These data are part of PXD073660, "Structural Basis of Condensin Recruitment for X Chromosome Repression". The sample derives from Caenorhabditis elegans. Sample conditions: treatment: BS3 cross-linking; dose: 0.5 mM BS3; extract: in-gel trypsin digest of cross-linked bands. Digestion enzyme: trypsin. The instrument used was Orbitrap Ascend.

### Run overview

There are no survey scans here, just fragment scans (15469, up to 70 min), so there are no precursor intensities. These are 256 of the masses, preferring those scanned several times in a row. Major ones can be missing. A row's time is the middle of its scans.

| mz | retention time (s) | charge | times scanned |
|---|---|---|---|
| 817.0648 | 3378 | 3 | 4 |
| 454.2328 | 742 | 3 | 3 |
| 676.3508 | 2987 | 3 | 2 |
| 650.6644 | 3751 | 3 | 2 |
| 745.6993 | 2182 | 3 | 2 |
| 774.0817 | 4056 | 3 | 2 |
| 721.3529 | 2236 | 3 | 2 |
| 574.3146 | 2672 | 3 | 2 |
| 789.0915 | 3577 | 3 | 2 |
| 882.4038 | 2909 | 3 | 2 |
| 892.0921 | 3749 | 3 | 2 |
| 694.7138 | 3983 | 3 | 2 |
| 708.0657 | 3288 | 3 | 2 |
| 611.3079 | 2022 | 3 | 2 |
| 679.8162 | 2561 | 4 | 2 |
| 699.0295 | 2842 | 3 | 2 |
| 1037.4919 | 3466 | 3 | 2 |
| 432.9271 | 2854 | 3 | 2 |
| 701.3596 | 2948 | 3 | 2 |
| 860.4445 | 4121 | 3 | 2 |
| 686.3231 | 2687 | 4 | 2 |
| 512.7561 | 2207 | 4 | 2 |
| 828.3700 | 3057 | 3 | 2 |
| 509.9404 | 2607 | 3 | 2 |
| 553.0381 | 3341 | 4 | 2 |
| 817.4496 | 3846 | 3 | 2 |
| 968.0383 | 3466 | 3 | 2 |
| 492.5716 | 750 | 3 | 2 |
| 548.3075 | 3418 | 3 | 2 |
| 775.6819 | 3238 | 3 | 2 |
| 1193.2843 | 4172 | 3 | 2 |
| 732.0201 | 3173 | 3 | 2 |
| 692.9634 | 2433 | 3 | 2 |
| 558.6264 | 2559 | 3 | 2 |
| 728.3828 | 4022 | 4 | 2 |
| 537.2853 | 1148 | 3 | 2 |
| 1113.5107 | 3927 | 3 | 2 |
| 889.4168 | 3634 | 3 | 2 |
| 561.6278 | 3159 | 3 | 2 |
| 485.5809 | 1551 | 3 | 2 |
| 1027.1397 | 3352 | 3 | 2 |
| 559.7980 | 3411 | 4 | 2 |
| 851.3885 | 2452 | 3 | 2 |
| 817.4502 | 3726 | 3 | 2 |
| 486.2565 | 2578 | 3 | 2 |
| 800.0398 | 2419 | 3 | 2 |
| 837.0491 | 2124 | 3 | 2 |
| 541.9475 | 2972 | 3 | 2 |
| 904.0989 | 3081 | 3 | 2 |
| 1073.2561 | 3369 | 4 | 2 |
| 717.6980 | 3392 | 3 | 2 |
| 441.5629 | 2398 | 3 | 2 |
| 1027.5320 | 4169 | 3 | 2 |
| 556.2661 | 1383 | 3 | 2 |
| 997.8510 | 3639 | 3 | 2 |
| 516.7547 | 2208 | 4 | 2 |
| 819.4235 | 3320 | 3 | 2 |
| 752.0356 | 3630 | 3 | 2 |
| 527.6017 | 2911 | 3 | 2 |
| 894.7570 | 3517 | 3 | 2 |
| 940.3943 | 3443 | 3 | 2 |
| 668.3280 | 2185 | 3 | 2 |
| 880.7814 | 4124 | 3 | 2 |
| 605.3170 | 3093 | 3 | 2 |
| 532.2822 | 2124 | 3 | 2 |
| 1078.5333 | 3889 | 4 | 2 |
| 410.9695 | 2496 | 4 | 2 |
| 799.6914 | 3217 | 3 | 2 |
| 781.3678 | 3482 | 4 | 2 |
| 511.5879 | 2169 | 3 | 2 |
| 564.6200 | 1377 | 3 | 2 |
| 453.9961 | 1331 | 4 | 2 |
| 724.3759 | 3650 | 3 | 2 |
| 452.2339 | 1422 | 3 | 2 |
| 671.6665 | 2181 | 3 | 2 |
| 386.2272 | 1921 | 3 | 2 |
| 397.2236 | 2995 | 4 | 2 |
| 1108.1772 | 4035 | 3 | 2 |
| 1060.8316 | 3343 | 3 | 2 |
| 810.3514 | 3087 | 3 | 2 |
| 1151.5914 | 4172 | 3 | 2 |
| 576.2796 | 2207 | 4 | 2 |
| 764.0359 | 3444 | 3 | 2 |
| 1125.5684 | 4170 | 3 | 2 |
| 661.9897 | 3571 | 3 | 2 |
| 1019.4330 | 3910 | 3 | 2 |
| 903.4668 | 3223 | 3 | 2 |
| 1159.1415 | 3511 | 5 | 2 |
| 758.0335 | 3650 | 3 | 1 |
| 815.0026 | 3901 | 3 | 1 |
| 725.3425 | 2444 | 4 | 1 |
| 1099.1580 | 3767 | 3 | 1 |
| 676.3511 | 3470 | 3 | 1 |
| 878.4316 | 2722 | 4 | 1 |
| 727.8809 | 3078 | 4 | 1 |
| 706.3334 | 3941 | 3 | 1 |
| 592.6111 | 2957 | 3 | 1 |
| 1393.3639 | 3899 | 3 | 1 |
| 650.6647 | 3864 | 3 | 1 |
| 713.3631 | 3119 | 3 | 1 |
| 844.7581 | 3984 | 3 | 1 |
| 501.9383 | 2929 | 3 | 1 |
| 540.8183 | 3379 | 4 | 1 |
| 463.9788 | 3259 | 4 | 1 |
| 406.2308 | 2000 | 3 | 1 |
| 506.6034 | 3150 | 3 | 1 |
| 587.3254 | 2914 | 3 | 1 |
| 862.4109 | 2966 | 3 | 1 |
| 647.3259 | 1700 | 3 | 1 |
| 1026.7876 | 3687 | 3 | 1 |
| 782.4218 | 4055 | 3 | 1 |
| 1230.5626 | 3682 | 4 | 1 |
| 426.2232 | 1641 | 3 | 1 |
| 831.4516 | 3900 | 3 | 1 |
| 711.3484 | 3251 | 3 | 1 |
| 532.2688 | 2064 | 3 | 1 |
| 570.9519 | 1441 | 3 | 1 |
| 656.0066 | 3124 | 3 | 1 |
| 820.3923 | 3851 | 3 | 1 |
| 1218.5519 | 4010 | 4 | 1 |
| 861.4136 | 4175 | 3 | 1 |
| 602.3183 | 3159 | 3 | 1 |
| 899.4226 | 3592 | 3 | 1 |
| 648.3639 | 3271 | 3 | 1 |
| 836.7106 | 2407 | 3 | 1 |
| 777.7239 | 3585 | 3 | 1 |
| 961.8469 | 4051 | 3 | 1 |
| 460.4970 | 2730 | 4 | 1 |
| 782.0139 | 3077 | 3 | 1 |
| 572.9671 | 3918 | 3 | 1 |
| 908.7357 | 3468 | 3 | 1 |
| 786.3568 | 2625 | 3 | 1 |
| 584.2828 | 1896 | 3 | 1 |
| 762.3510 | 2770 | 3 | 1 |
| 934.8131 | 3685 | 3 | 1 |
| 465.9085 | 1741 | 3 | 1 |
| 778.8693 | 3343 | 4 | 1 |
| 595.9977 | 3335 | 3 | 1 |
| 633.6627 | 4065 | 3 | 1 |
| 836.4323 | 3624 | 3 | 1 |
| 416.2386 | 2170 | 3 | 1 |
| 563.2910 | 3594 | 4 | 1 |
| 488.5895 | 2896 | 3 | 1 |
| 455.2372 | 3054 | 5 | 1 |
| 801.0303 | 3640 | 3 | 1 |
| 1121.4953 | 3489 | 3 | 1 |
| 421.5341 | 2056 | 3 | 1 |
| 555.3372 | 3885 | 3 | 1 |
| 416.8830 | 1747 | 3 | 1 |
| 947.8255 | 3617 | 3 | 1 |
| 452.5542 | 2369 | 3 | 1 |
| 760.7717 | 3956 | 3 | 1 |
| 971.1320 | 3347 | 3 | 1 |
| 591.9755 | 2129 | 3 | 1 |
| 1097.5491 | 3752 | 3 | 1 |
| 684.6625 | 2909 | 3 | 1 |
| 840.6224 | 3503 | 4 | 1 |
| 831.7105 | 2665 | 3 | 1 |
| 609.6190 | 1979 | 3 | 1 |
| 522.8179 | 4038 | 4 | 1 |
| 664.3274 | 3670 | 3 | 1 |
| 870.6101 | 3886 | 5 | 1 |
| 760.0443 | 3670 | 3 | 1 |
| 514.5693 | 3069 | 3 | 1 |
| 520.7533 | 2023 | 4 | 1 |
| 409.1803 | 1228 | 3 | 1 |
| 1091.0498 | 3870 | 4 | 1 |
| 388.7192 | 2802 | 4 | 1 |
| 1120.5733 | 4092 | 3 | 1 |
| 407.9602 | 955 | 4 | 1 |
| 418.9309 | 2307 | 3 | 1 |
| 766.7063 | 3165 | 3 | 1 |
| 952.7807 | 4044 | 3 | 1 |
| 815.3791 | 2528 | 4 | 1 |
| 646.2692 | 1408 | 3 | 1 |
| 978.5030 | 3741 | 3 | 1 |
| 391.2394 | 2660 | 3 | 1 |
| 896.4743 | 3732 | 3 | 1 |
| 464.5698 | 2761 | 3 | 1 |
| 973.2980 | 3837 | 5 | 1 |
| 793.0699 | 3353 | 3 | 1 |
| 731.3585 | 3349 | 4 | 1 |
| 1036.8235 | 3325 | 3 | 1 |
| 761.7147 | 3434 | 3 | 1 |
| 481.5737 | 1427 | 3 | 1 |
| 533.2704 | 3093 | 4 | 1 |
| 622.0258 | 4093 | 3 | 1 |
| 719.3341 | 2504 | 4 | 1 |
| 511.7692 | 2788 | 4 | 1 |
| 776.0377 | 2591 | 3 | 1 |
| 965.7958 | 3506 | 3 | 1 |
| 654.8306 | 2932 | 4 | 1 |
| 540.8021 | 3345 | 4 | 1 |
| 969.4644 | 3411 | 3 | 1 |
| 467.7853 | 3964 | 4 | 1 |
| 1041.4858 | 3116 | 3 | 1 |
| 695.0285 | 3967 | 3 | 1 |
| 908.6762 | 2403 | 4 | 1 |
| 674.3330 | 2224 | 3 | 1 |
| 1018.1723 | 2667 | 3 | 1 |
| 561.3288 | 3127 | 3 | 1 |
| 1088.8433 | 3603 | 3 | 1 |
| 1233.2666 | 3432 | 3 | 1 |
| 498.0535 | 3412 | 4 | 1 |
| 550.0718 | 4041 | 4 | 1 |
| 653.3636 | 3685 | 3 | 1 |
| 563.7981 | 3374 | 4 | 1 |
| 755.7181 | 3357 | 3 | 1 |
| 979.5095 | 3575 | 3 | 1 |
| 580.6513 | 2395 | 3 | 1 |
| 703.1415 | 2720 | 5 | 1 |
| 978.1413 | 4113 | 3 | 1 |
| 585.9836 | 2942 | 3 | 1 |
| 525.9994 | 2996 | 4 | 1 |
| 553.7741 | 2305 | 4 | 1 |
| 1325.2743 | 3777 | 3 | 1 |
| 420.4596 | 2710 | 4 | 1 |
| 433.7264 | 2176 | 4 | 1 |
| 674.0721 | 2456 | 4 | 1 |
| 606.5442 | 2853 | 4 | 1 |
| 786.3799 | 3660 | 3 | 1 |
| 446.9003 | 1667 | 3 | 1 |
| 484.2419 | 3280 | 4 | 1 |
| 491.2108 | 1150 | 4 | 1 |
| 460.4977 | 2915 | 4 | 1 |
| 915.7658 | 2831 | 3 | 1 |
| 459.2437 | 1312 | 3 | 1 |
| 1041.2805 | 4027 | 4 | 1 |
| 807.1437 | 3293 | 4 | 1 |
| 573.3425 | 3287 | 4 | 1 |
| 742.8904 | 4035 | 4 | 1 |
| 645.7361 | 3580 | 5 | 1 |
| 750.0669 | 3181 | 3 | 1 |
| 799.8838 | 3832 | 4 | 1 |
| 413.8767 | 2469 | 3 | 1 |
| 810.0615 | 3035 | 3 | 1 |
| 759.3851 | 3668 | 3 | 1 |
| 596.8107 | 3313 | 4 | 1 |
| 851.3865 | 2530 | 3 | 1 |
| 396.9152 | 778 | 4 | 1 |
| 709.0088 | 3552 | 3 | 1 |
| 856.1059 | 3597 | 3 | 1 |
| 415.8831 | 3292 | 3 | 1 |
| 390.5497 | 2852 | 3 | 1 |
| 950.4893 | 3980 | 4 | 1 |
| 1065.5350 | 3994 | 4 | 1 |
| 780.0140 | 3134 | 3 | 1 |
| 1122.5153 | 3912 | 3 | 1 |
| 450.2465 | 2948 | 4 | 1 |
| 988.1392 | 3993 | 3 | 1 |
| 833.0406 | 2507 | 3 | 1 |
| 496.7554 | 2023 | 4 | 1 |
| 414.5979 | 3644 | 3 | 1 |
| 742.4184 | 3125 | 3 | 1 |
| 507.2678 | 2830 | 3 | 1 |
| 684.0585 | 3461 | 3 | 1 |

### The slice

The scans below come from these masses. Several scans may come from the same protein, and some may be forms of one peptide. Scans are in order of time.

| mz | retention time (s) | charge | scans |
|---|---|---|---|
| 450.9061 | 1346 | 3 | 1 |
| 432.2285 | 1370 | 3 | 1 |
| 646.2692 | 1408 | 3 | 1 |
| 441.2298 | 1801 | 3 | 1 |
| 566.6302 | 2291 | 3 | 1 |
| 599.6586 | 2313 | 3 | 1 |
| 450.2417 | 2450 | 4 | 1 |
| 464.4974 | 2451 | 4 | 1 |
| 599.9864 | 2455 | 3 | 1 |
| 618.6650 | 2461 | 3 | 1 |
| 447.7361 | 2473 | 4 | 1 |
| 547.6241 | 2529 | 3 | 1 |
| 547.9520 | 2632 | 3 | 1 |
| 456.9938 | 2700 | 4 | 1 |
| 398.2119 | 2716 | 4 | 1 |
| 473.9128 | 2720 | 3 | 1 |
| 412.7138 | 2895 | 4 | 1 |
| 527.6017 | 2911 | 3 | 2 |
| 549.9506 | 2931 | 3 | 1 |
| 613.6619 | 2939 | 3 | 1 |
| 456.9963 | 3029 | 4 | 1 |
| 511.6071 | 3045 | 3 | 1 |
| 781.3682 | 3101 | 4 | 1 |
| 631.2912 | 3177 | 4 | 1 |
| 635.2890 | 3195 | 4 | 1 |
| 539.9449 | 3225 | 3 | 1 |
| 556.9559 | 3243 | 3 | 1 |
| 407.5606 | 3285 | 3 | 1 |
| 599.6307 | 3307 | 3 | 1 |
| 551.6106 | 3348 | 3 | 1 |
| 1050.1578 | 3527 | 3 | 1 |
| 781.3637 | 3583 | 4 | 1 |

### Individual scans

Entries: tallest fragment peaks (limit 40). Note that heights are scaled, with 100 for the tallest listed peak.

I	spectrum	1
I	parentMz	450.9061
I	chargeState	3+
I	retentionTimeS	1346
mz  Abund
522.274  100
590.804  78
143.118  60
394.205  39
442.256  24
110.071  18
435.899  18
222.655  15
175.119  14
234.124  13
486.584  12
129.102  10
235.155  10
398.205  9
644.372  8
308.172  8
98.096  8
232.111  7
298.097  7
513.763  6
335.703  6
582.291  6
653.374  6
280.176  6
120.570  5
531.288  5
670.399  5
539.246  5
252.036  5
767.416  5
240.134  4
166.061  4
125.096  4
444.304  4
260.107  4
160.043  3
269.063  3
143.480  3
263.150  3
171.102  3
Interpretation: [Carbamidomethyl]-IHC[Carbamidomethyl]VNPEIRR, probable, 85%
Source protein: Chromosome condensation protein dpy-27 (dpy-27, P48996)
Annotated peaks:
mz,ion
522.27,y8 2+
590.80,y9 2+
143.12,a1
394.21,y9 3+
442.26,y7 2+
110.07,H immonium
222.66,y3 2+
175.12,y1
308.17,b2
232.11,C[Carbamidomethyl]V-CO internal
298.10,HC[Carbamidomethyl] internal
513.76,y8-NH3 2+
335.70,y5 2+
582.29,y9-NH3 2+
653.37,y5-NH3
280.18,a2
670.40,y5
767.42,y6-NH3
444.30,y3
260.11,C[Carbamidomethyl]V internal

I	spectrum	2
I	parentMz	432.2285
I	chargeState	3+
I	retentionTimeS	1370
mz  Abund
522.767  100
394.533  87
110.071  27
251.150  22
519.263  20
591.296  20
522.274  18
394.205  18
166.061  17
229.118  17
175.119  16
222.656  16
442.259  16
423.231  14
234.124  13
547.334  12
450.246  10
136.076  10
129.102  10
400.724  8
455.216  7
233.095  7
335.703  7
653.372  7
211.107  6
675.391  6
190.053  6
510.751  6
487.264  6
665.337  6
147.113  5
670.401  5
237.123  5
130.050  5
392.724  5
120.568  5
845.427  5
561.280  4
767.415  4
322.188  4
Interpretation: IHC[Carbamidomethyl]VN[Deamidated]PEIRR, unlikely, 20%; or IHC[Carbamidomethyl]VNPEIRR with an M+1 precursor, unlikely, 20%
Source protein: Chromosome condensation protein dpy-27 (dpy-27, P48996), if the peptide is right
Annotated peaks, taking the likeliest candidate:
mz,ion
522.77,y8 2+
394.53,y9 3+
110.07,H immonium
251.15,b2
591.30,y9 2+
175.12,y1
222.66,y3 2+
455.22,N[Deamidated]PEI internal
335.70,y5 2+
653.37,y5-NH3
670.40,y5
767.42,y6-H2O

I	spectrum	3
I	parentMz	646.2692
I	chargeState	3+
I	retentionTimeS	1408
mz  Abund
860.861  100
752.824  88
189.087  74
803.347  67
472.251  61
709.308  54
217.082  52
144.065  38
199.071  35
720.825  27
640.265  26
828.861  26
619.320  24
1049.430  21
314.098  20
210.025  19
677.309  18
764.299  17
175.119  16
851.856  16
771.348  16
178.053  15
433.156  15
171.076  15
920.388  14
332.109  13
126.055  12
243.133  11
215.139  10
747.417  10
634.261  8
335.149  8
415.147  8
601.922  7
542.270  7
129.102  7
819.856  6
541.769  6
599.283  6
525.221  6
Interpretation: DTDTSGM[Dioxidation]DSTM[Oxidation]KFPAER, probable, 90%
Source protein: Chromosome condensation protein dpy-27 (dpy-27, P48996)
Annotated peaks:
mz,ion
860.86,y15 2+
752.82,y13 2+
189.09,a2
803.35,y14 2+
472.25,y4
709.31,y12 2+
217.08,b2
199.07,b2-H2O
720.83,y13-CH4SO 2+
640.27,precursor-H2O 3+
828.86,y15-CH4SO 2+
619.32,y5
314.10,b3-H2O
677.31,y12-CH4SO 2+
175.12,y1
851.86,y15-H2O 2+
771.35,y14-CH4SO 2+
433.16,b4
332.11,b3
747.42,y6
415.15,b4-H2O
542.27,y9 2+ iso1
541.77,y9 2+
599.28,y10 2+

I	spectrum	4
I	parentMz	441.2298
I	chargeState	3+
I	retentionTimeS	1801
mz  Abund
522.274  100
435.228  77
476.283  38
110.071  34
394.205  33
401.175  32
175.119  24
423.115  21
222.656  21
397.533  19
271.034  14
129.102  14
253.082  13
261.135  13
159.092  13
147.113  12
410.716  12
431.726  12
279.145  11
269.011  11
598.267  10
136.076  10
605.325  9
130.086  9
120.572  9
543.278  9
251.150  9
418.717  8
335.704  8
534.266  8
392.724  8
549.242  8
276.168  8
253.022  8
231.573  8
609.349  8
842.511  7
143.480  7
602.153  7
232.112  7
Compared with scan 1, this peptide measures about 29.03 Da lighter. The peaks in common include scan 1's y1, y3 2+, y5 2+, y8 2+ and y9 3+. Moved by the same mass: scan 1's b2 to 279.15.
Interpretation: [Formyl]-IHC[Carbamidomethyl]VNPEIRR, probable, 85%
Source protein: Chromosome condensation protein dpy-27 (dpy-27, P48996)
Annotated peaks:
mz,ion
522.27,y8 2+
435.23,precursor-H2O 3+
110.07,H immonium
394.21,y9 3+
175.12,y1
222.66,y3 2+
261.14,b2-H2O
279.15,b2
251.15,a2
335.70,y5 2+
392.72,y6 2+

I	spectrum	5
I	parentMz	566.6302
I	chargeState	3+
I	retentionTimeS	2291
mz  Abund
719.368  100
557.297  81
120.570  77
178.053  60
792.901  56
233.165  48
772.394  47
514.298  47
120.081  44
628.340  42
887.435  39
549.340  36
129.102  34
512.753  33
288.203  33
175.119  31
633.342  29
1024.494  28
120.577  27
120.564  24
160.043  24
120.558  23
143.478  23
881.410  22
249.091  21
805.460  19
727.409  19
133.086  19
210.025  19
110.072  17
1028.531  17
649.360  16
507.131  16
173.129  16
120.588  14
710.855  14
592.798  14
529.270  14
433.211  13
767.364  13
Interpretation: LFD[Carbamidomethyl]KIHC[Carbamidomethyl]VNPEIR, probable, 85%; or LFDK[Carbamidomethyl]IHC[Carbamidomethyl]VNPEIR, unlikely, 5%
Source protein: Chromosome condensation protein dpy-27 (dpy-27, P48996)
Annotated peaks, taking the likeliest candidate:
mz,ion
719.37,y11 2+
792.90,y12 2+
233.17,a2
514.30,y4
120.08,F immonium
628.34,y5
887.44,y7
512.75,y8 2+
288.20,y2
175.12,y1
633.34,y10 2+
1024.49,y8
727.41,y6
110.07,H immonium
710.86,y11-NH3 2+
592.80,b9 2+
433.21,b3

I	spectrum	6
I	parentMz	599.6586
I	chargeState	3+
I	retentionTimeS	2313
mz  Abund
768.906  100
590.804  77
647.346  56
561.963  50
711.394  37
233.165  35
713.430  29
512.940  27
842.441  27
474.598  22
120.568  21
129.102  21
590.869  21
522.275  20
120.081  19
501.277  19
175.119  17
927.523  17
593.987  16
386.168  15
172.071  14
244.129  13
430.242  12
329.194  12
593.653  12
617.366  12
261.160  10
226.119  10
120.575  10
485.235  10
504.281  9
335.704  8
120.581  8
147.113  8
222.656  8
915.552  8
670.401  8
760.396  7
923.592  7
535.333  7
Relative to scan 5, the neutral mass is about 99.09 Da heavier. The peaks in common include that scan's y1. Moved by the same mass, divided by the ion's charge: scan 5's y11 2+ to 768.91 (y12 2+ here), y12 2+ to 842.44 (y13 2+ here).
Interpretation: LFDKIHC[Carbamidomethyl]VNPEIRR, confident, 99%
Source protein: Chromosome condensation protein dpy-27 (dpy-27, P48996)
Annotated peaks:
mz,ion
768.91,y12 2+
590.80,y9 2+
647.35,y10 2+
561.96,y13 3+
711.39,y11 2+
233.17,a2
512.94,y12 3+
842.44,y13 2+
474.60,y11 3+
522.28,y8 2+
120.08,F immonium
175.12,y1
593.99,precursor-NH3 3+
244.13,b4-NH3 2+
593.65,precursor-H2O 3+
617.37,b5
261.16,b2
504.28,b4
335.70,y5 2+
222.66,y3 2+
670.40,y5
760.40,y12-NH3 2+

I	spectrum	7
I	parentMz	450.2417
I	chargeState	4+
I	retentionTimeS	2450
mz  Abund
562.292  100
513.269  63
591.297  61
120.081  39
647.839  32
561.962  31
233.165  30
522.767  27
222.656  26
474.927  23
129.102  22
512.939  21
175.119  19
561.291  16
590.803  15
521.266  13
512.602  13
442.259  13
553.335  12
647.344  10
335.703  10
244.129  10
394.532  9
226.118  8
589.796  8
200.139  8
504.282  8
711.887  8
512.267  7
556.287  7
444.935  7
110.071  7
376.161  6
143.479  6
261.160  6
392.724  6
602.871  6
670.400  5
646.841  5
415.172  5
Relative to scan 6, this peptide measures about 0.98 Da heavier. Shared peaks include scan 6's b2, b4, y1, y3 2+, y5 and y5 2+. Shifted by that mass, divided by the ion's charge: that scan's y8 2+ to 522.77, y9 2+ to 591.30, y10 2+ to 647.84, y11 2+ to 711.89, y11 3+ to 474.93.
Interpretation: LFDKIHC[Carbamidomethyl]VN[Deamidated]PEIRR, possible, 60%
Source protein: Chromosome condensation protein dpy-27 (dpy-27, P48996), if the peptide is right
Annotated peaks:
mz,ion
562.29,y13 3+
513.27,y12 3+
591.30,y9 2+
120.08,F immonium
647.84,y10 2+
233.17,a2
522.77,y8 2+
222.66,y3 2+
474.93,y11 3+
175.12,y1
335.70,y5 2+
244.13,b4-NH3 2+
394.53,y9 3+
504.28,b4
711.89,y11 2+
110.07,H immonium
261.16,b2
670.40,y5

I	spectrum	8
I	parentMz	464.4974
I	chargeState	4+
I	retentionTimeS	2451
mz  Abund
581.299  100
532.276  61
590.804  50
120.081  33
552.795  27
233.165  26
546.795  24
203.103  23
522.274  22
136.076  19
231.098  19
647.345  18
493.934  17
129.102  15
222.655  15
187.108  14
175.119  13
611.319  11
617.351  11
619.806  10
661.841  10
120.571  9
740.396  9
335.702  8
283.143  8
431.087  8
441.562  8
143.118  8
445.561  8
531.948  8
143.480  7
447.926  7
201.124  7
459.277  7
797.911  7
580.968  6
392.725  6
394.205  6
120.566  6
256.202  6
Compared with scan 6, this peptide measures about 58.01 Da heavier. Shared peaks include that scan's y1, y3 2+, y5 2+, y8 2+, y9 2+ and y10 2+. Moved by the same mass, divided by the ion's charge: that scan's y11 2+ to 740.40, y11 3+ to 493.93, y12 2+ to 797.91, y12 3+ to 532.28, y13 3+ to 581.30.
Interpretation: LFDK[Carboxymethyl]IHC[Carbamidomethyl]VNPEIRR, likely, 75%
Source protein: Chromosome condensation protein dpy-27 (dpy-27, P48996), if the peptide is right
Annotated peaks:
mz,ion
581.30,y13 3+
532.28,y12 3+
590.80,y9 2+
120.08,F immonium
233.17,a2
522.27,y8 2+
647.35,y10 2+
493.93,y11 3+
222.66,y3 2+
175.12,y1
740.40,y11 2+
335.70,y5 2+
797.91,y12 2+
392.73,y6 2+
394.21,y9 3+

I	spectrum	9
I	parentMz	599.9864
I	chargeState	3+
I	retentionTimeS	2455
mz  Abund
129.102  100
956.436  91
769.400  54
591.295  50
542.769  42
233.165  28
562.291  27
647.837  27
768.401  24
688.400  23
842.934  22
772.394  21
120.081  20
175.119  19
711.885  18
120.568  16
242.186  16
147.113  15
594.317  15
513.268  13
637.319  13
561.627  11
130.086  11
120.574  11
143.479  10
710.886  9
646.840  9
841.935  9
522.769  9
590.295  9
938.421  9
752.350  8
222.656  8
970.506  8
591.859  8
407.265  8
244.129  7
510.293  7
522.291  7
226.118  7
Against scan 6, the neutral mass is about 0.98 Da heavier. The peaks in common include that scan's y1 and y3 2+. Moved by the same mass, divided by the ion's charge: scan 6's y8 2+ to 522.77, y9 2+ to 591.30, y10 2+ to 647.84, y11 2+ to 711.89, y12 2+ to 769.40.
Interpretation: LFDKIHC[Carbamidomethyl]VN[Deamidated]PEIRR, likely, 65%
Source protein: Chromosome condensation protein dpy-27 (dpy-27, P48996), if the peptide is right
Annotated peaks:
mz,ion
769.40,y12 2+
591.30,y9 2+
233.17,a2
562.29,y13 3+
647.84,y10 2+
768.40,y6-NH3
842.93,y13 2+
120.08,F immonium
175.12,y1
711.89,y11 2+
513.27,y12 3+
522.77,y8 2+
222.66,y3 2+
244.13,b4-NH3 2+

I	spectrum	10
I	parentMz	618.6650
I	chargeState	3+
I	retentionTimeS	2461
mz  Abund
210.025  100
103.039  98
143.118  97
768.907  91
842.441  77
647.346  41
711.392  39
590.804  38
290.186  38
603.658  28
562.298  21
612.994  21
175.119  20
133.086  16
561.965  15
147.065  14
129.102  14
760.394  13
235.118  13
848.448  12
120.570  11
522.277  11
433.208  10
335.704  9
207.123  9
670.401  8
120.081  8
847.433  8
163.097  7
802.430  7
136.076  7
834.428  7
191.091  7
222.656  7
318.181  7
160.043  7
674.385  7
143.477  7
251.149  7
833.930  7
Relative to scan 6, the neutral mass is about 57.02 Da heavier. Shared peaks include that scan's y5 2+, y8 2+, y9 2+, y10 2+, y11 2+, y12 2+, y13 2+ and y13 3+. Moved by the same mass: that scan's b2 to 318.18, b5 to 674.39.
Interpretation: [Carbamidomethyl]-LFDKIHC[Carbamidomethyl]VNPEIRR, likely, 80%
Source protein: Chromosome condensation protein dpy-27 (dpy-27, P48996), if the peptide is right
Annotated peaks:
mz,ion
143.12,a1
768.91,y12 2+
842.44,y13 2+
647.35,y10 2+
711.39,y11 2+
590.80,y9 2+
290.19,a2
562.30,y13 3+ iso1
612.99,precursor-NH3 3+
175.12,y1
561.97,y13 3+
760.39,y12-NH3 2+
522.28,y8 2+
433.21,b3
335.70,y5 2+
670.40,y5
120.08,F immonium
834.43,y13-NH3 2+ iso1
222.66,y3 2+
318.18,b2
674.39,b5
251.15,IH internal
833.93,y13-NH3 2+

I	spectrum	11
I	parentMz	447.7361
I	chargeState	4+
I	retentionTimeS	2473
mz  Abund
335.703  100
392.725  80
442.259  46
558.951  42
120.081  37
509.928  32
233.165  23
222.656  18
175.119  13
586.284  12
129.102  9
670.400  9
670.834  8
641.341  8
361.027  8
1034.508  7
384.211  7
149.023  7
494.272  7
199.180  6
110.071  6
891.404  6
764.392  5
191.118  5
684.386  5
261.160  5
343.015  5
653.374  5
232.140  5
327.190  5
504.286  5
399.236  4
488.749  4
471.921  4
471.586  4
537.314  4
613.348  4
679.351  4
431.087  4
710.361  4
Against scan 6, this peptide measures about 9.04 Da lighter. Shared peaks include scan 6's b2, b4, y1, y3 2+, y5 and y5 2+. Moved by the same mass, divided by the ion's charge: that scan's y9 2+ to 586.28, y11 3+ to 471.59, y12 2+ to 764.39, y12 3+ to 509.93, y13 3+ to 558.95.
Interpretation: LFDKIHC[Trioxidation]VNPEIRR, probable, 90%
Source protein: Chromosome condensation protein dpy-27 (dpy-27, P48996)
Annotated peaks:
mz,ion
335.70,y5 2+
392.73,y6 2+
442.26,y7 2+
558.95,y13 3+
120.08,F immonium
509.93,y12 3+
233.17,a2
222.66,y3 2+
175.12,y1
586.28,y9 2+
670.40,y5
1034.51,y8
384.21,y6-NH3 2+
494.27,DKIH internal
110.07,H immonium
764.39,y12 2+
261.16,b2
653.37,y5-NH3
327.19,y5-NH3 2+
504.29,b4
399.24,EIR internal
471.92,y11 3+ iso1
471.59,y11 3+

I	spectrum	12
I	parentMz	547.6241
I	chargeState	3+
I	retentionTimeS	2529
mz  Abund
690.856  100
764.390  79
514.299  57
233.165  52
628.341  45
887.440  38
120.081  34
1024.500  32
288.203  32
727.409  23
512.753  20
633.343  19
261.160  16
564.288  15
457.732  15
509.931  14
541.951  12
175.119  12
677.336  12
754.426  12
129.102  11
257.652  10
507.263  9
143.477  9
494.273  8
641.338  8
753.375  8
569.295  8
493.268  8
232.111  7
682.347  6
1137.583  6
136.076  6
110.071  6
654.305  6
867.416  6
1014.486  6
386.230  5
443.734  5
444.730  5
Compared with scan 5, the neutral mass is about 57.02 Da lighter. The peaks in common include scan 5's y2, y4, y5, y6, y7, y8, y8 2+ and y10 2+. Moved by the same mass, divided by the ion's charge: scan 5's b9 2+ to 564.29, y11 2+ to 690.86, y12 2+ to 764.39.
Interpretation: LFDKIHC[Carbamidomethyl]VNPEIR, confident, 99%
Source protein: Chromosome condensation protein dpy-27 (dpy-27, P48996)
Annotated peaks:
mz,ion
690.86,y11 2+
764.39,y12 2+
514.30,y4
233.17,a2
628.34,y5
887.44,y7
120.08,F immonium
1024.50,y8
288.20,y2
727.41,y6
512.75,y8 2+
633.34,y10 2+
261.16,b2
564.29,b9 2+
457.73,b7 2+
509.93,y12 3+
541.95,precursor-NH3 3+
175.12,y1
677.34,b11 2+
754.43,b6
257.65,y4 2+
507.26,b8 2+
494.27,DKIH internal
569.30,y9 2+
682.35,y11-NH3 2+
1137.58,y9
110.07,H immonium

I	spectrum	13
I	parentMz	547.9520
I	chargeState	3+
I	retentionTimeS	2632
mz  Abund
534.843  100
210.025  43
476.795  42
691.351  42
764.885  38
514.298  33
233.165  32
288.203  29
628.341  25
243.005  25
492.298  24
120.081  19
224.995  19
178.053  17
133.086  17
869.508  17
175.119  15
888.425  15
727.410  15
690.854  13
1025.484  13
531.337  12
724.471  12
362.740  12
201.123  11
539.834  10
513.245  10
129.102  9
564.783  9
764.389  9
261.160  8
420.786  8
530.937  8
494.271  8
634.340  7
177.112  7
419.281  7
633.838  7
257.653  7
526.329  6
Interpretation: no reliable match

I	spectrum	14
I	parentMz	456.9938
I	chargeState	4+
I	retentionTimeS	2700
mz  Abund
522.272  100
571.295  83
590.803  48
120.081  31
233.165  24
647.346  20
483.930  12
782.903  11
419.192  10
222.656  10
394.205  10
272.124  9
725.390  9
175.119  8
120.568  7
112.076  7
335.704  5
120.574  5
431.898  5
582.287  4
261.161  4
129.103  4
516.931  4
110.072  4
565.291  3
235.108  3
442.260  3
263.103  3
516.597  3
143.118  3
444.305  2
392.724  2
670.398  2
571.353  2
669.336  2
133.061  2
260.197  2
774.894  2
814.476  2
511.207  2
Against scan 6, the neutral mass is about 27.99 Da heavier. Shared peaks include scan 6's b2, y1, y3 2+, y5, y5 2+, y8 2+, y9 2+ and y10 2+. Shifted by that mass, divided by the ion's charge: scan 6's y11 2+ to 725.39, y11 3+ to 483.93, y12 2+ to 782.90, y13 3+ to 571.30.
Interpretation: LFDK[Formyl]IHC[Carbamidomethyl]VNPEIRR, probable, 90%
Source protein: Chromosome condensation protein dpy-27 (dpy-27, P48996)
Annotated peaks:
mz,ion
522.27,y8 2+
571.30,y13 3+
590.80,y9 2+
120.08,F immonium
233.17,a2
647.35,y10 2+
483.93,y11 3+
782.90,y12 2+
419.19,FDK[Formyl] internal
222.66,y3 2+
394.21,y9 3+
272.12,DK[Formyl] internal
725.39,y11 2+
175.12,y1
335.70,y5 2+
431.90,y10 3+
582.29,y9-NH3 2+
261.16,b2
110.07,H immonium
235.11,FD-CO internal
442.26,y7 2+
263.10,FD internal
444.31,y3
392.72,y6 2+
670.40,y5
511.21,HC[Carbamidomethyl]VN internal

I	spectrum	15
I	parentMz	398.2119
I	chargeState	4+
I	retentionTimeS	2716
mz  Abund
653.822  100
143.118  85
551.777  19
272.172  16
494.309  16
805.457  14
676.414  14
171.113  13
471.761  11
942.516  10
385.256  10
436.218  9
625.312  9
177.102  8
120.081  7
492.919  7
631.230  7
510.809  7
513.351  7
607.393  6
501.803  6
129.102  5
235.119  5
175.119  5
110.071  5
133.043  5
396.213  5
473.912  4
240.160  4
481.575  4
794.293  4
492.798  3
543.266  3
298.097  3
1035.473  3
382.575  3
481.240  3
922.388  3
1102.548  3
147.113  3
Interpretation: IGIGFC[Carbamidomethyl]HEYKLPR, confident, 99%
Source protein: Chromosome condensation protein dpy-27 (dpy-27, P48996)
Annotated peaks:
mz,ion
653.82,y10 2+
143.12,a2
551.78,y8 2+
272.17,y2
805.46,y6
676.41,y5
171.11,b2
471.76,y7 2+
942.52,y7
385.26,y3
436.22,y10 3+
625.31,y9 2+
120.08,F immonium
492.92,y12 3+
513.35,y4
175.12,y1
110.07,H immonium
133.04,C(cam) immonium
473.91,y11 3+
543.27,y8-NH3 2+
298.10,C[Carbamidomethyl]H internal
1102.55,y8

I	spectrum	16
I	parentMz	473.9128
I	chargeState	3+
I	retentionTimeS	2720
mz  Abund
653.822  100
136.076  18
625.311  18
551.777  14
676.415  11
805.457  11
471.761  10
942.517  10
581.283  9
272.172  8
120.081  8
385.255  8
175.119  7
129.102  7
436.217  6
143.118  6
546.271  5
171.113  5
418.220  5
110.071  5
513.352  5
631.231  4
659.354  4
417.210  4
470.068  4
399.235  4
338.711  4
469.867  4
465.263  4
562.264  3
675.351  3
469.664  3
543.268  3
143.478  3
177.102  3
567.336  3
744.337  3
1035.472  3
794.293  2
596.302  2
Compared with scan 15, the neutral mass is about 170.10 Da lighter. Shared peaks include that scan's y5, y6, y7, y7 2+, y8 2+, y9 2+, y10 2+ and y10 3+. Moved by the same mass, divided by the ion's charge: scan 15's y11 3+ to 417.21 (y9 3+ here).
Interpretation: IGFC[Carbamidomethyl]HEYKLPR, confident, 99%
Source protein: Chromosome condensation protein dpy-27 (dpy-27, P48996)
Annotated peaks:
mz,ion
653.82,y10 2+
136.08,Y immonium
625.31,y9 2+
551.78,y8 2+
676.42,y5
805.46,y6
471.76,y7 2+
942.52,y7
272.17,y2
120.08,F immonium
385.26,y3
175.12,y1
436.22,y10 3+
143.12,a2
171.11,b2
110.07,H immonium
513.35,y4
417.21,y9 3+
338.71,y5 2+
543.27,y8-NH3 2+
1035.47,b8

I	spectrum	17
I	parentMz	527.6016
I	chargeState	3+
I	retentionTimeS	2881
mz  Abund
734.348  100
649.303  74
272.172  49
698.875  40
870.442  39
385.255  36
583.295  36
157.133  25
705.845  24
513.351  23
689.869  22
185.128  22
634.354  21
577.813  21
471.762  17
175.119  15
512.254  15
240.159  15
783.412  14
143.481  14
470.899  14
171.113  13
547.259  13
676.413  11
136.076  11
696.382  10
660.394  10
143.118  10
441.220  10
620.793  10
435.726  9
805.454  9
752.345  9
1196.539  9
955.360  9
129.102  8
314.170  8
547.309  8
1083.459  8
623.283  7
Compared with scan 15, the neutral mass is about 9.04 Da lighter. The peaks in common include scan 15's b2, y1, y2, y3, y4, y5, y6 and y7 2+. Moved by the same mass, divided by the ion's charge: that scan's y8 2+ to 547.26, y9 2+ to 620.79, y10 2+ to 649.30, y11 3+ to 470.90.
Interpretation: IGIGFC[Trioxidation]HEYKLPR, probable, 90%
Source protein: Chromosome condensation protein dpy-27 (dpy-27, P48996)
Annotated peaks:
mz,ion
649.30,y10 2+
272.17,y2
385.26,y3
705.85,y11 2+
513.35,y4
471.76,y7 2+
175.12,y1
470.90,y11 3+
171.11,b2
547.26,y8 2+
676.41,y5
136.08,Y immonium
143.12,a2
620.79,y9 2+
805.45,y6
1196.54,b10

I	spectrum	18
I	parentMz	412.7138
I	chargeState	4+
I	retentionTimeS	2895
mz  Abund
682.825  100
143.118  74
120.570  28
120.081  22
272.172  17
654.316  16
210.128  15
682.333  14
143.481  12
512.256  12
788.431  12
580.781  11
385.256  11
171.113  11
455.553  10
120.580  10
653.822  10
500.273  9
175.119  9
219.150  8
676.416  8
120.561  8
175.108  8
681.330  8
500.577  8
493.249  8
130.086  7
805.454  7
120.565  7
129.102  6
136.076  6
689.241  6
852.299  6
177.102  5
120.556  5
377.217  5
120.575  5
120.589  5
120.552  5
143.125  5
Interpretation: unknown

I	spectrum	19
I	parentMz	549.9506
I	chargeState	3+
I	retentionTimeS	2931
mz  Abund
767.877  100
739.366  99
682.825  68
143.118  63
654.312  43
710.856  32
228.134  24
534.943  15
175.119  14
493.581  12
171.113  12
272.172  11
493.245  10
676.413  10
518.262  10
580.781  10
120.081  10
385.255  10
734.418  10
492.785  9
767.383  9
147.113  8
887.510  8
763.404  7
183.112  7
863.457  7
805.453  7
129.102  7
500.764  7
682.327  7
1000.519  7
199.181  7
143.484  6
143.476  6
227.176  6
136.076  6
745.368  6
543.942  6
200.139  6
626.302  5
Relative to scan 15, the neutral mass is about 58.01 Da heavier. Recurring here: that scan's b2, y1, y2 and y3. Moved by the same mass, divided by the ion's charge: scan 15's y5 to 734.42, y6 to 863.46, y7 to 1000.52, y7 2+ to 500.76, y8 2+ to 580.78.
Interpretation: IGIGFC[Carbamidomethyl]HEYK[Carboxymethyl]LPR, likely, 70%
Source protein: Chromosome condensation protein dpy-27 (dpy-27, P48996), if the peptide is right
Annotated peaks:
mz,ion
767.88,y12 2+
739.37,y11 2+
682.83,y10 2+
143.12,a2
654.31,y9 2+
228.13,GIG internal
175.12,y1
493.58,y11 3+ iso1
171.11,b2
272.17,y2
493.25,y11 3+
580.78,y8 2+
120.08,F immonium
385.26,y3
734.42,y5
863.46,y6
500.76,y7 2+
1000.52,y7
136.08,Y immonium
543.94,precursor-H2O 3+

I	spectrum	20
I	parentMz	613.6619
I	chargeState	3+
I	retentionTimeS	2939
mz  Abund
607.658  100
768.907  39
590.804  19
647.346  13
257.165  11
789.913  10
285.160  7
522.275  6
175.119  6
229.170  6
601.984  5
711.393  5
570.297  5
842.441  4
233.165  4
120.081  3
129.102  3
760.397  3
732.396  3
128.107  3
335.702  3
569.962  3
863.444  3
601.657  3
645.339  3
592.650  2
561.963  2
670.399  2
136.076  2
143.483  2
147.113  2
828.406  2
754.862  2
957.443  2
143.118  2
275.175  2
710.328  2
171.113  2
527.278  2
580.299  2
Compared with scan 6, the neutral mass is about 42.01 Da heavier. Recurring here: that scan's y5 2+, y8 2+, y9 2+, y10 2+, y11 2+, y12 2+, y13 2+ and y13 3+.
Interpretation: [Acetyl]-LFDKIHC[Carbamidomethyl]VNPEIRR, probable, 85%
Source protein: Chromosome condensation protein dpy-27 (dpy-27, P48996)
Annotated peaks:
mz,ion
607.66,precursor-H2O 3+
768.91,y12 2+
590.80,y9 2+
647.35,y10 2+
285.16,b2-H2O
522.28,y8 2+
175.12,y1
711.39,y11 2+
842.44,y13 2+
120.08,F immonium
760.40,y12-NH3 2+
128.11,a1
335.70,y5 2+
561.96,y13 3+
670.40,y5
275.18,a2

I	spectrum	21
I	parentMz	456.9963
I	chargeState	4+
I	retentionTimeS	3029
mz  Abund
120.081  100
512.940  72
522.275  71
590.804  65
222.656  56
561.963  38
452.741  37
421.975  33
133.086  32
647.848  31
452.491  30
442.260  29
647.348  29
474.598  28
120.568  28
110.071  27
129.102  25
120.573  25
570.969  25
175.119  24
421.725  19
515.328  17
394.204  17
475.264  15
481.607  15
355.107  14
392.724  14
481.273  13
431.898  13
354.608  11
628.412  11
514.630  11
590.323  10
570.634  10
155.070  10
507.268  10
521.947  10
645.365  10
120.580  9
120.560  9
Same precursor as scan 14, but 5 min later. A modification may sit on another residue here, which would move the fragments between the two sites. Shared peaks include scan 14's y3 2+, y6 2+, y7 2+, y8 2+, y9 2+, y9 3+, y10 2+ and y10 3+.
Interpretation: [Formyl]-LFDKIHC[Carbamidomethyl]VNPEIRR, likely, 75%; or LFDK[Formyl]IHC[Carbamidomethyl]VNPEIRR, unlikely, 10%
Source protein: Chromosome condensation protein dpy-27 (dpy-27, P48996)
Annotated peaks, taking the likeliest candidate:
mz,ion
120.08,F immonium
512.94,y12 3+
522.28,y8 2+
590.80,y9 2+
222.66,y3 2+
561.96,y13 3+
452.74,precursor-NH3 4+
421.98,y13 4+ iso1
647.85,y10 2+ iso1
452.49,precursor-H2O 4+
442.26,y7 2+
647.35,y10 2+
474.60,y11 3+
110.07,H immonium
175.12,y1
421.73,y13 4+
394.20,y9 3+
392.72,y6 2+
431.90,y10 3+
645.37,b5

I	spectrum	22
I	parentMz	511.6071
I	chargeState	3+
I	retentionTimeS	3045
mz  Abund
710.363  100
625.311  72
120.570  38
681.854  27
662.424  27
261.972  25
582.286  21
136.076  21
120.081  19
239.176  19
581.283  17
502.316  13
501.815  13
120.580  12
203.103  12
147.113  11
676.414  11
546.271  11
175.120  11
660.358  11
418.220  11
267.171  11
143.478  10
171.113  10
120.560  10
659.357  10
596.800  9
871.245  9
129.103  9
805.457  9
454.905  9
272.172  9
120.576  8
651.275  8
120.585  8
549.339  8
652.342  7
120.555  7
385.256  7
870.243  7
Against scan 15, this peptide measures about 57.02 Da lighter. Shared peaks include that scan's b2, y1, y2, y3, y5 and y6. Shifted by that mass, divided by the ion's charge: that scan's y9 2+ to 596.80, y10 2+ to 625.31, y11 3+ to 454.91.
Interpretation: IGIGFCHEYKLPR, confident, 99%
Source protein: Chromosome condensation protein dpy-27 (dpy-27, P48996)
Annotated peaks:
mz,ion
710.36,y12 2+
625.31,y10 2+
681.85,y11 2+
136.08,Y immonium
120.08,F immonium
676.41,y5
175.12,y1
171.11,b2
596.80,y9 2+
805.46,y6
454.91,y11 3+
272.17,y2
385.26,y3

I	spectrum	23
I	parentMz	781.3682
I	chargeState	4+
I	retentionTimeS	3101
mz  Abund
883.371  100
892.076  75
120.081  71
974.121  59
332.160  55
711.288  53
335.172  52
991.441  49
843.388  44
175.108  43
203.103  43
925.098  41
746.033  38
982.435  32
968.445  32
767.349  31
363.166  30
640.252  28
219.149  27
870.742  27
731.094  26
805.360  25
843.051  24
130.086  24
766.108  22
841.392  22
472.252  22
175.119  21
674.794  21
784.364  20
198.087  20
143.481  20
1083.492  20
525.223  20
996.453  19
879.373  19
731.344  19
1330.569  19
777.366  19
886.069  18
Interpretation: TTFVFLDHLKDTDTSGM[Oxidation]DSTM[Oxidation]KFPAER, probable, 90%
Source protein: Chromosome condensation protein dpy-27 (dpy-27, P48996)
Annotated peaks:
mz,ion
892.08,y23 3+
120.08,F immonium
974.12,y25 3+
332.16,b3-H2O
843.39,y22 3+ iso1
175.11,a2
203.10,b2
925.10,y24 3+
805.36,y21 3+
843.05,y22 3+
472.25,y4
175.12,y1

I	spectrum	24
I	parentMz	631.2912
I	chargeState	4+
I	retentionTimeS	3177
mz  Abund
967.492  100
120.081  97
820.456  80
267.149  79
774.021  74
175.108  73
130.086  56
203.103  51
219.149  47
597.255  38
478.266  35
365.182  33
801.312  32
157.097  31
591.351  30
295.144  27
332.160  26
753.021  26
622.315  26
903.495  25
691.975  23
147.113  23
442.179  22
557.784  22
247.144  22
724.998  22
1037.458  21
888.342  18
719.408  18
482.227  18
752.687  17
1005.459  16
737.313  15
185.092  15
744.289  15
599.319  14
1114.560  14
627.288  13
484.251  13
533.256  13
Relative to scan 23, the neutral mass is about 600.31 Da lighter. Shared peaks include scan 23's b2. Shifted by that mass, divided by the ion's charge: scan 23's y23 3+ to 691.98 (y18 3+ here), y24 3+ to 725.00 (y19 3+ here), y25 3+ to 774.02 (y20 3+ here).
Interpretation: TTFVFLDHLKDTDTSGM[Oxidation]DSTM[Oxidation]K, probable, 90%
Source protein: Chromosome condensation protein dpy-27 (dpy-27, P48996)
Annotated peaks:
mz,ion
120.08,F immonium
774.02,y20 3+
175.11,a2
130.09,y1-NH3
203.10,b2
219.15,FV-CO internal
597.26,y5
801.31,y7
332.16,b3-H2O
691.98,y18 3+
147.11,y1
247.14,FV internal
725.00,y19 3+
1037.46,y18 2+
888.34,y8
482.23,y4
1005.46,y18-CH4SO 2+
737.31,y7-CH4SO
185.09,b2-H2O
744.29,y6
533.26,y5-CH4SO

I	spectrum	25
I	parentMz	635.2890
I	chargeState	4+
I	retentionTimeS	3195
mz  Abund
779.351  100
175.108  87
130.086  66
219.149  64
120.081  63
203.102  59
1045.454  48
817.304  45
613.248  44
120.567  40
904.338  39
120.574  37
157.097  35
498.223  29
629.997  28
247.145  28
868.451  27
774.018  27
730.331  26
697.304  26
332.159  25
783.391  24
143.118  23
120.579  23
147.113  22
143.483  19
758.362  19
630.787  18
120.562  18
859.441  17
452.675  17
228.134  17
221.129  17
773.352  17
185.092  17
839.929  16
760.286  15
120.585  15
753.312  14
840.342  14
Interpretation: TTFVFLDHLKDTDTSGM[Oxidation]DSTM[Dioxidation]K, possible, 40%
Source protein: Chromosome condensation protein dpy-27 (dpy-27, P48996), if the peptide is right
Annotated peaks:
mz,ion
779.35,y20 3+
175.11,a2
130.09,y1-NH3
219.15,FV-CO internal
120.08,F immonium
203.10,b2
1045.45,y18 2+
817.30,y7
613.25,y5
904.34,y8
498.22,y4
247.15,FV internal
730.33,y19 3+
697.30,y18 3+
332.16,b3-H2O
147.11,y1
630.79,precursor-H2O 4+
452.68,y8 2+
185.09,b2-H2O
760.29,y6
753.31,y7-CH4SO
840.34,y8-CH4SO

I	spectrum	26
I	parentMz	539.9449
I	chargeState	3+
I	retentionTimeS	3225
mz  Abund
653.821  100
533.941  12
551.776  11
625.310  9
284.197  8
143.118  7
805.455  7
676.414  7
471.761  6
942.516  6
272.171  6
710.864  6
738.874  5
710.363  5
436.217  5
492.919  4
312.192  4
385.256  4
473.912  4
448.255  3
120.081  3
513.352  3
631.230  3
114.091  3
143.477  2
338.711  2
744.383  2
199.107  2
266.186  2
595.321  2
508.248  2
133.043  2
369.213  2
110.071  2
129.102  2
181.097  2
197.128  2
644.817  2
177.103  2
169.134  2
Against scan 15, this peptide measures about 27.99 Da heavier. Recurring here: that scan's y7, y7 2+, y8 2+, y9 2+, y10 2+, y10 3+, y11 3+ and y12 3+. Shifted by that mass: scan 15's b2 to 199.11.
Interpretation: [Formyl]-IGIGFC[Carbamidomethyl]HEYKLPR, probable, 85%
Source protein: Chromosome condensation protein dpy-27 (dpy-27, P48996)
Annotated peaks:
mz,ion
653.82,y10 2+
533.94,precursor-H2O 3+
551.78,y8 2+
625.31,y9 2+
284.20,a3
805.46,y6
676.41,y5
471.76,y7 2+
942.52,y7
272.17,y2
710.86,y11 2+ iso1
738.87,y12 2+
710.36,y11 2+
436.22,y10 3+
492.92,y12 3+
312.19,b3
385.26,y3
473.91,y11 3+
120.08,F immonium
513.35,y4
114.09,a1
338.71,y5 2+
199.11,b2
133.04,C(cam) immonium
369.21,b4
110.07,H immonium
181.10,b2-H2O
644.82,y10-H2O 2+

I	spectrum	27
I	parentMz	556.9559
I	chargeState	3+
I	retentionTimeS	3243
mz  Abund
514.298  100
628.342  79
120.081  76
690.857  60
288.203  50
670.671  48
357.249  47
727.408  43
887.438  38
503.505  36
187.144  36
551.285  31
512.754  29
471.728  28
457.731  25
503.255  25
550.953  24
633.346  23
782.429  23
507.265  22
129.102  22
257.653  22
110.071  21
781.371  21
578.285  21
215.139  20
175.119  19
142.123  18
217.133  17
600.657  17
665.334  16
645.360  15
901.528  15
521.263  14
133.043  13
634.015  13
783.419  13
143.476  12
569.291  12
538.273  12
Relative to scan 12, the neutral mass is about 28.00 Da heavier. The peaks in common include that scan's y4 2+, y5, y6, y7, y8 2+, y9 2+, y10 2+ and y11 2+. Shifted by that mass, divided by the ion's charge: scan 12's b7 2+ to 471.73, b8 2+ to 521.26, b9 2+ to 578.29.
Interpretation: [Formyl]-LFDKIHC[Carbamidomethyl]VNPEIR, probable, 85%
Source protein: Chromosome condensation protein dpy-27 (dpy-27, P48996)
Annotated peaks:
mz,ion
514.30,y4
628.34,y5
120.08,F immonium
690.86,y11 2+
288.20,y2
727.41,y6
887.44,y7
551.29,precursor-NH3 3+
512.75,y8 2+
471.73,b7 2+
550.95,precursor-H2O 3+
633.35,y10 2+
257.65,y4 2+
110.07,H immonium
578.29,b9 2+
175.12,y1
645.36,b5
521.26,b8 2+
133.04,C(cam) immonium
569.29,y9 2+

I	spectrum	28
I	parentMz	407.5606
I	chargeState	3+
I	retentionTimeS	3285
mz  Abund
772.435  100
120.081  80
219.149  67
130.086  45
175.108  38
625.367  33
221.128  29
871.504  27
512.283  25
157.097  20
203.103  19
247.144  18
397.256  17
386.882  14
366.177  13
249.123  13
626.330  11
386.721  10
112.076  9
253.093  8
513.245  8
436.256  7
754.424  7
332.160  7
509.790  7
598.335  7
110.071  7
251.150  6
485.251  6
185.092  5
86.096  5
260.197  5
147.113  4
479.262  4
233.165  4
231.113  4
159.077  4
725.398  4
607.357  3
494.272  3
Compared with scan 24, the neutral mass is about 1301.48 Da lighter. The peaks in common include that scan's b2 and y1. Shifted by that mass, divided by the ion's charge: that scan's y18 2+ to 386.72 (y6 2+ here).
Interpretation: TTFVFLDHLK, confident, 99%
Source protein: Chromosome condensation protein dpy-27 (dpy-27, P48996)
Annotated peaks:
mz,ion
772.44,y6
120.08,F immonium
219.15,FV-CO internal
130.09,y1-NH3
175.11,a2
625.37,y5
221.13,TF-CO internal
871.50,y7
512.28,y4
203.10,b2
247.14,FV internal
397.26,y3
366.18,LDH internal
249.12,TF internal
386.72,y6 2+
253.09,DH internal
513.25,FLDH internal
436.26,y7 2+
754.42,y6-H2O
332.16,b3-H2O
509.79,y8 2+
110.07,H immonium
251.15,HL internal
185.09,b2-H2O
86.10,L/I immonium
260.20,y2
147.11,y1
479.26,LDHL internal
231.11,TF-H2O internal
607.36,y5-H2O
494.27,y4-H2O

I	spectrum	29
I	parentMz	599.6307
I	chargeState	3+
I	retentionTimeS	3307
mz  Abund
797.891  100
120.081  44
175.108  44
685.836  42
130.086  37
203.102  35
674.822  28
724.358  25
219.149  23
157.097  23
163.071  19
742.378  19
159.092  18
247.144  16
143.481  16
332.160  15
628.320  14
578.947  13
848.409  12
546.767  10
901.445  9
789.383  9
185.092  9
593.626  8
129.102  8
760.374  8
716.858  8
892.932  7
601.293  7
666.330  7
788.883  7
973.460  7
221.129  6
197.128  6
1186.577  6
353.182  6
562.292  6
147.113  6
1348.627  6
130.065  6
Compared with scan 28, this peptide measures about 576.21 Da heavier. The peaks in common include that scan's b2. Moved by the same mass, divided by the ion's charge: scan 28's y3 to 973.46 (y9 here), y6 to 1348.63 (y12 here), y6 2+ to 674.82 (y12 2+ here), y7 2+ to 724.36 (y13 2+ here), y8 2+ to 797.89 (y14 2+ here).
Interpretation: TTFVFLDHLKDTDTSG, probable, 90%
Source protein: Chromosome condensation protein dpy-27 (dpy-27, P48996)
Annotated peaks:
mz,ion
797.89,y14 2+
120.08,F immonium
175.11,a2
203.10,b2
674.82,y12 2+
724.36,y13 2+
219.15,FV-CO internal
163.07,y2
247.14,FV internal
332.16,b3-H2O
848.41,y15 2+
789.38,y14-NH3 2+
185.09,b2-H2O
593.63,precursor-H2O 3+
601.29,y11 2+
788.88,y14-H2O 2+
973.46,y9
1348.63,y12

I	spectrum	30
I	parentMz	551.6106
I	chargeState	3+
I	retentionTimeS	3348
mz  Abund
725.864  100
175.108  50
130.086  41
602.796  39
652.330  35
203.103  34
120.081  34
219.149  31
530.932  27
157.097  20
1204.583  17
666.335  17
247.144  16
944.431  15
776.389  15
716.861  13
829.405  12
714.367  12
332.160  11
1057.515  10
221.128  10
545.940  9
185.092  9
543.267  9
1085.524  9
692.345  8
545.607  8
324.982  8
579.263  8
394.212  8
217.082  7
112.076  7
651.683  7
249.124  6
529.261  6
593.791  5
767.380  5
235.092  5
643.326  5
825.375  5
Compared with scan 29, the neutral mass is about 144.06 Da lighter. Recurring here: scan 29's b2. Shifted by that mass, divided by the ion's charge: scan 29's y9 to 829.41 (y7 here), y11 2+ to 529.26 (y9 2+ here), y12 to 1204.58 (y10 here), y12 2+ to 602.80 (y10 2+ here), y13 2+ to 652.33 (y11 2+ here).
Interpretation: TTFVFLDHLKDTDT, confident, 99%
Source protein: Chromosome condensation protein dpy-27 (dpy-27, P48996)
Annotated peaks:
mz,ion
725.86,y12 2+
175.11,a2
602.80,y10 2+
652.33,y11 2+
203.10,b2
120.08,F immonium
219.15,FV-CO internal
1204.58,y10
247.14,FV internal
944.43,y8
776.39,y13 2+
716.86,y12-H2O 2+
829.41,y7
332.16,b3-H2O
1057.52,y9
221.13,TF-CO internal
545.94,precursor-NH3 3+
185.09,b2-H2O
692.35,y6
545.61,precursor-H2O 3+
579.26,y5
394.21,FVF internal
217.08,y2-H2O
249.12,TF internal
529.26,y9 2+
593.79,y10-H2O 2+
767.38,b13 2+
235.09,y2
643.33,y11-H2O 2+

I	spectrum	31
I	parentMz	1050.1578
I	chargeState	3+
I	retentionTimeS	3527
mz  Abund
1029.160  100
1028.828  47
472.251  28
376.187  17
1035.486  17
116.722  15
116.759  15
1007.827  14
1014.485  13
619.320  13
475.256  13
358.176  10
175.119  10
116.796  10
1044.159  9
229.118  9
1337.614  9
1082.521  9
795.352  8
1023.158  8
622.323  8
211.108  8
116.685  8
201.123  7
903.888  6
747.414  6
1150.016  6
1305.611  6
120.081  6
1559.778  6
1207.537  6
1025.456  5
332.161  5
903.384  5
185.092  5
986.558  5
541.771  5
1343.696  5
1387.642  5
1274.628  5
Interpretation: TTFVFLDHLK[Acetyl]DTDTSGMDSTM[Oxidation]KFPAER, unlikely, 30%
Source protein: Chromosome condensation protein dpy-27 (dpy-27, P48996), if the peptide is right
Annotated peaks:
mz,ion
1029.16,precursor-CH4SO 3+ iso1
1028.83,precursor-CH4SO 3+
472.25,y4
376.19,FLD internal
619.32,y5
475.26,VFLD internal
358.18,y3-NH3
175.12,y1
1044.16,precursor-H2O 3+
1082.52,y9
747.41,y6
120.08,F immonium
1025.46,b18-NH3 2+
332.16,b3-H2O
185.09,b2-H2O
541.77,y9 2+
1387.64,b24 2+

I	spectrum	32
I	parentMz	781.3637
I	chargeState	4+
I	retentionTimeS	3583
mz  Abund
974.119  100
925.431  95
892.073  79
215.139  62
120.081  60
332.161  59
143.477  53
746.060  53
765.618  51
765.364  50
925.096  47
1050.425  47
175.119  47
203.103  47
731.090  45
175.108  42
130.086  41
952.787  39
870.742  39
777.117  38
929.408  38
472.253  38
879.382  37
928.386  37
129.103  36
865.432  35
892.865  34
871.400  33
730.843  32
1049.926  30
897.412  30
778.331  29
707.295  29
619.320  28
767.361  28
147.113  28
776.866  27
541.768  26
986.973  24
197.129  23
Interpretation: TTFVFLDHLKDTDTSGM[Dioxidation]DSTMKFPAER, unlikely, 20%; or TTFVFLDHLKDTDTSGMDSTM[Dioxidation]KFPAER, unlikely, 15%
Source protein: Chromosome condensation protein dpy-27 (dpy-27, P48996), if the peptide is right
Annotated peaks, taking the likeliest candidate:
mz,ion
974.12,y25 3+
925.43,y24 3+ iso1
892.07,y23 3+
120.08,F immonium
332.16,b3-H2O
925.10,y24 3+
175.12,y1
203.10,b2
731.09,y25 4+ iso1
175.11,a2
777.12,precursor-NH3 4+
472.25,y4
730.84,y25 4+
619.32,y5
776.87,precursor-H2O 4+

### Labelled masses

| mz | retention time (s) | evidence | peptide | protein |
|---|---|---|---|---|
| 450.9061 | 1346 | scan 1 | [Carbamidomethyl]-IHC[Carbamidomethyl]VNPEIRR | dpy-27 |
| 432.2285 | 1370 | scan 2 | IHC[Carbamidomethyl]VN[Deamidated]PEIRR (only a guess) | dpy-27, if the peptide is right |
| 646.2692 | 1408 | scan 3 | DTDTSGM[Dioxidation]DSTM[Oxidation]KFPAER | dpy-27 |
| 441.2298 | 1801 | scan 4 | [Formyl]-IHC[Carbamidomethyl]VNPEIRR | dpy-27 |
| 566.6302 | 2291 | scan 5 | LFD[Carbamidomethyl]KIHC[Carbamidomethyl]VNPEIR (site uncertain) | dpy-27 |
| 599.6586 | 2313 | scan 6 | LFDKIHC[Carbamidomethyl]VNPEIRR | dpy-27 |
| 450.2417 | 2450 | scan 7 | LFDKIHC[Carbamidomethyl]VN[Deamidated]PEIRR (uncertain) | dpy-27, if the peptide is right |
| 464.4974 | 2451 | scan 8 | LFDK[Carboxymethyl]IHC[Carbamidomethyl]VNPEIRR (uncertain) | dpy-27, if the peptide is right |
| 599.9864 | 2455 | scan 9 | LFDKIHC[Carbamidomethyl]VN[Deamidated]PEIRR (uncertain) | dpy-27, if the peptide is right |
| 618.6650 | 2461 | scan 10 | [Carbamidomethyl]-LFDKIHC[Carbamidomethyl]VNPEIRR (uncertain) | dpy-27, if the peptide is right |
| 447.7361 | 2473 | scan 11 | LFDKIHC[Trioxidation]VNPEIRR | dpy-27 |
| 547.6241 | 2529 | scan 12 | LFDKIHC[Carbamidomethyl]VNPEIR | dpy-27 |
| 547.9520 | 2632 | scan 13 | unlabelled | - |
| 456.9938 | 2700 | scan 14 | LFDK[Formyl]IHC[Carbamidomethyl]VNPEIRR | dpy-27 |
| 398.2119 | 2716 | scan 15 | IGIGFC[Carbamidomethyl]HEYKLPR | dpy-27 |
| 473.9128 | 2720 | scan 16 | IGFC[Carbamidomethyl]HEYKLPR | dpy-27 |
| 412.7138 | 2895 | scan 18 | unlabelled | - |
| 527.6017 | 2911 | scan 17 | IGIGFC[Trioxidation]HEYKLPR | dpy-27 |
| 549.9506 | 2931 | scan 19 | IGIGFC[Carbamidomethyl]HEYK[Carboxymethyl]LPR (uncertain) | dpy-27, if the peptide is right |
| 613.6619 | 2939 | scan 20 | [Acetyl]-LFDKIHC[Carbamidomethyl]VNPEIRR | dpy-27 |
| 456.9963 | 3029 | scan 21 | [Formyl]-LFDKIHC[Carbamidomethyl]VNPEIRR (site uncertain) | dpy-27 |
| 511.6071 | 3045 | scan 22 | IGIGFCHEYKLPR | dpy-27 |
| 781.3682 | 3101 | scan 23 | TTFVFLDHLKDTDTSGM[Oxidation]DSTM[Oxidation]KFPAER | dpy-27 |
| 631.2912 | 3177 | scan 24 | TTFVFLDHLKDTDTSGM[Oxidation]DSTM[Oxidation]K | dpy-27 |
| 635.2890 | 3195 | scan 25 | TTFVFLDHLKDTDTSGM[Oxidation]DSTM[Dioxidation]K (only a guess) | dpy-27, if the peptide is right |
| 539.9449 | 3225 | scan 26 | [Formyl]-IGIGFC[Carbamidomethyl]HEYKLPR | dpy-27 |
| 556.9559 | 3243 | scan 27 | [Formyl]-LFDKIHC[Carbamidomethyl]VNPEIR | dpy-27 |
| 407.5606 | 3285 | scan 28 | TTFVFLDHLK | dpy-27 |
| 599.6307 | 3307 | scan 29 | TTFVFLDHLKDTDTSG | dpy-27 |
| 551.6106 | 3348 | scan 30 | TTFVFLDHLKDTDT | dpy-27 |
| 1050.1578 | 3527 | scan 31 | TTFVFLDHLK[Acetyl]DTDTSGMDSTM[Oxidation]KFPAER (only a guess) | dpy-27, if the peptide is right |
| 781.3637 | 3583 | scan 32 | TTFVFLDHLKDTDTSGM[Dioxidation]DSTMKFPAER (only a guess) | dpy-27, if the peptide is right |

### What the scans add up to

- Scans 1, 3, 4, 5, 6, 11, 12, 14, 15, 16, 17, 20, 21, 22, 23, 24, 26, 27, 28, 29 and 30: 11 peptides of Chromosome condensation protein dpy-27 (dpy-27, P48996). These scans cover residues 662-715 of its 1469 residues. Scans 2, 7, 8, 9, 10, 19, 25, 31 and 32 may belong here too.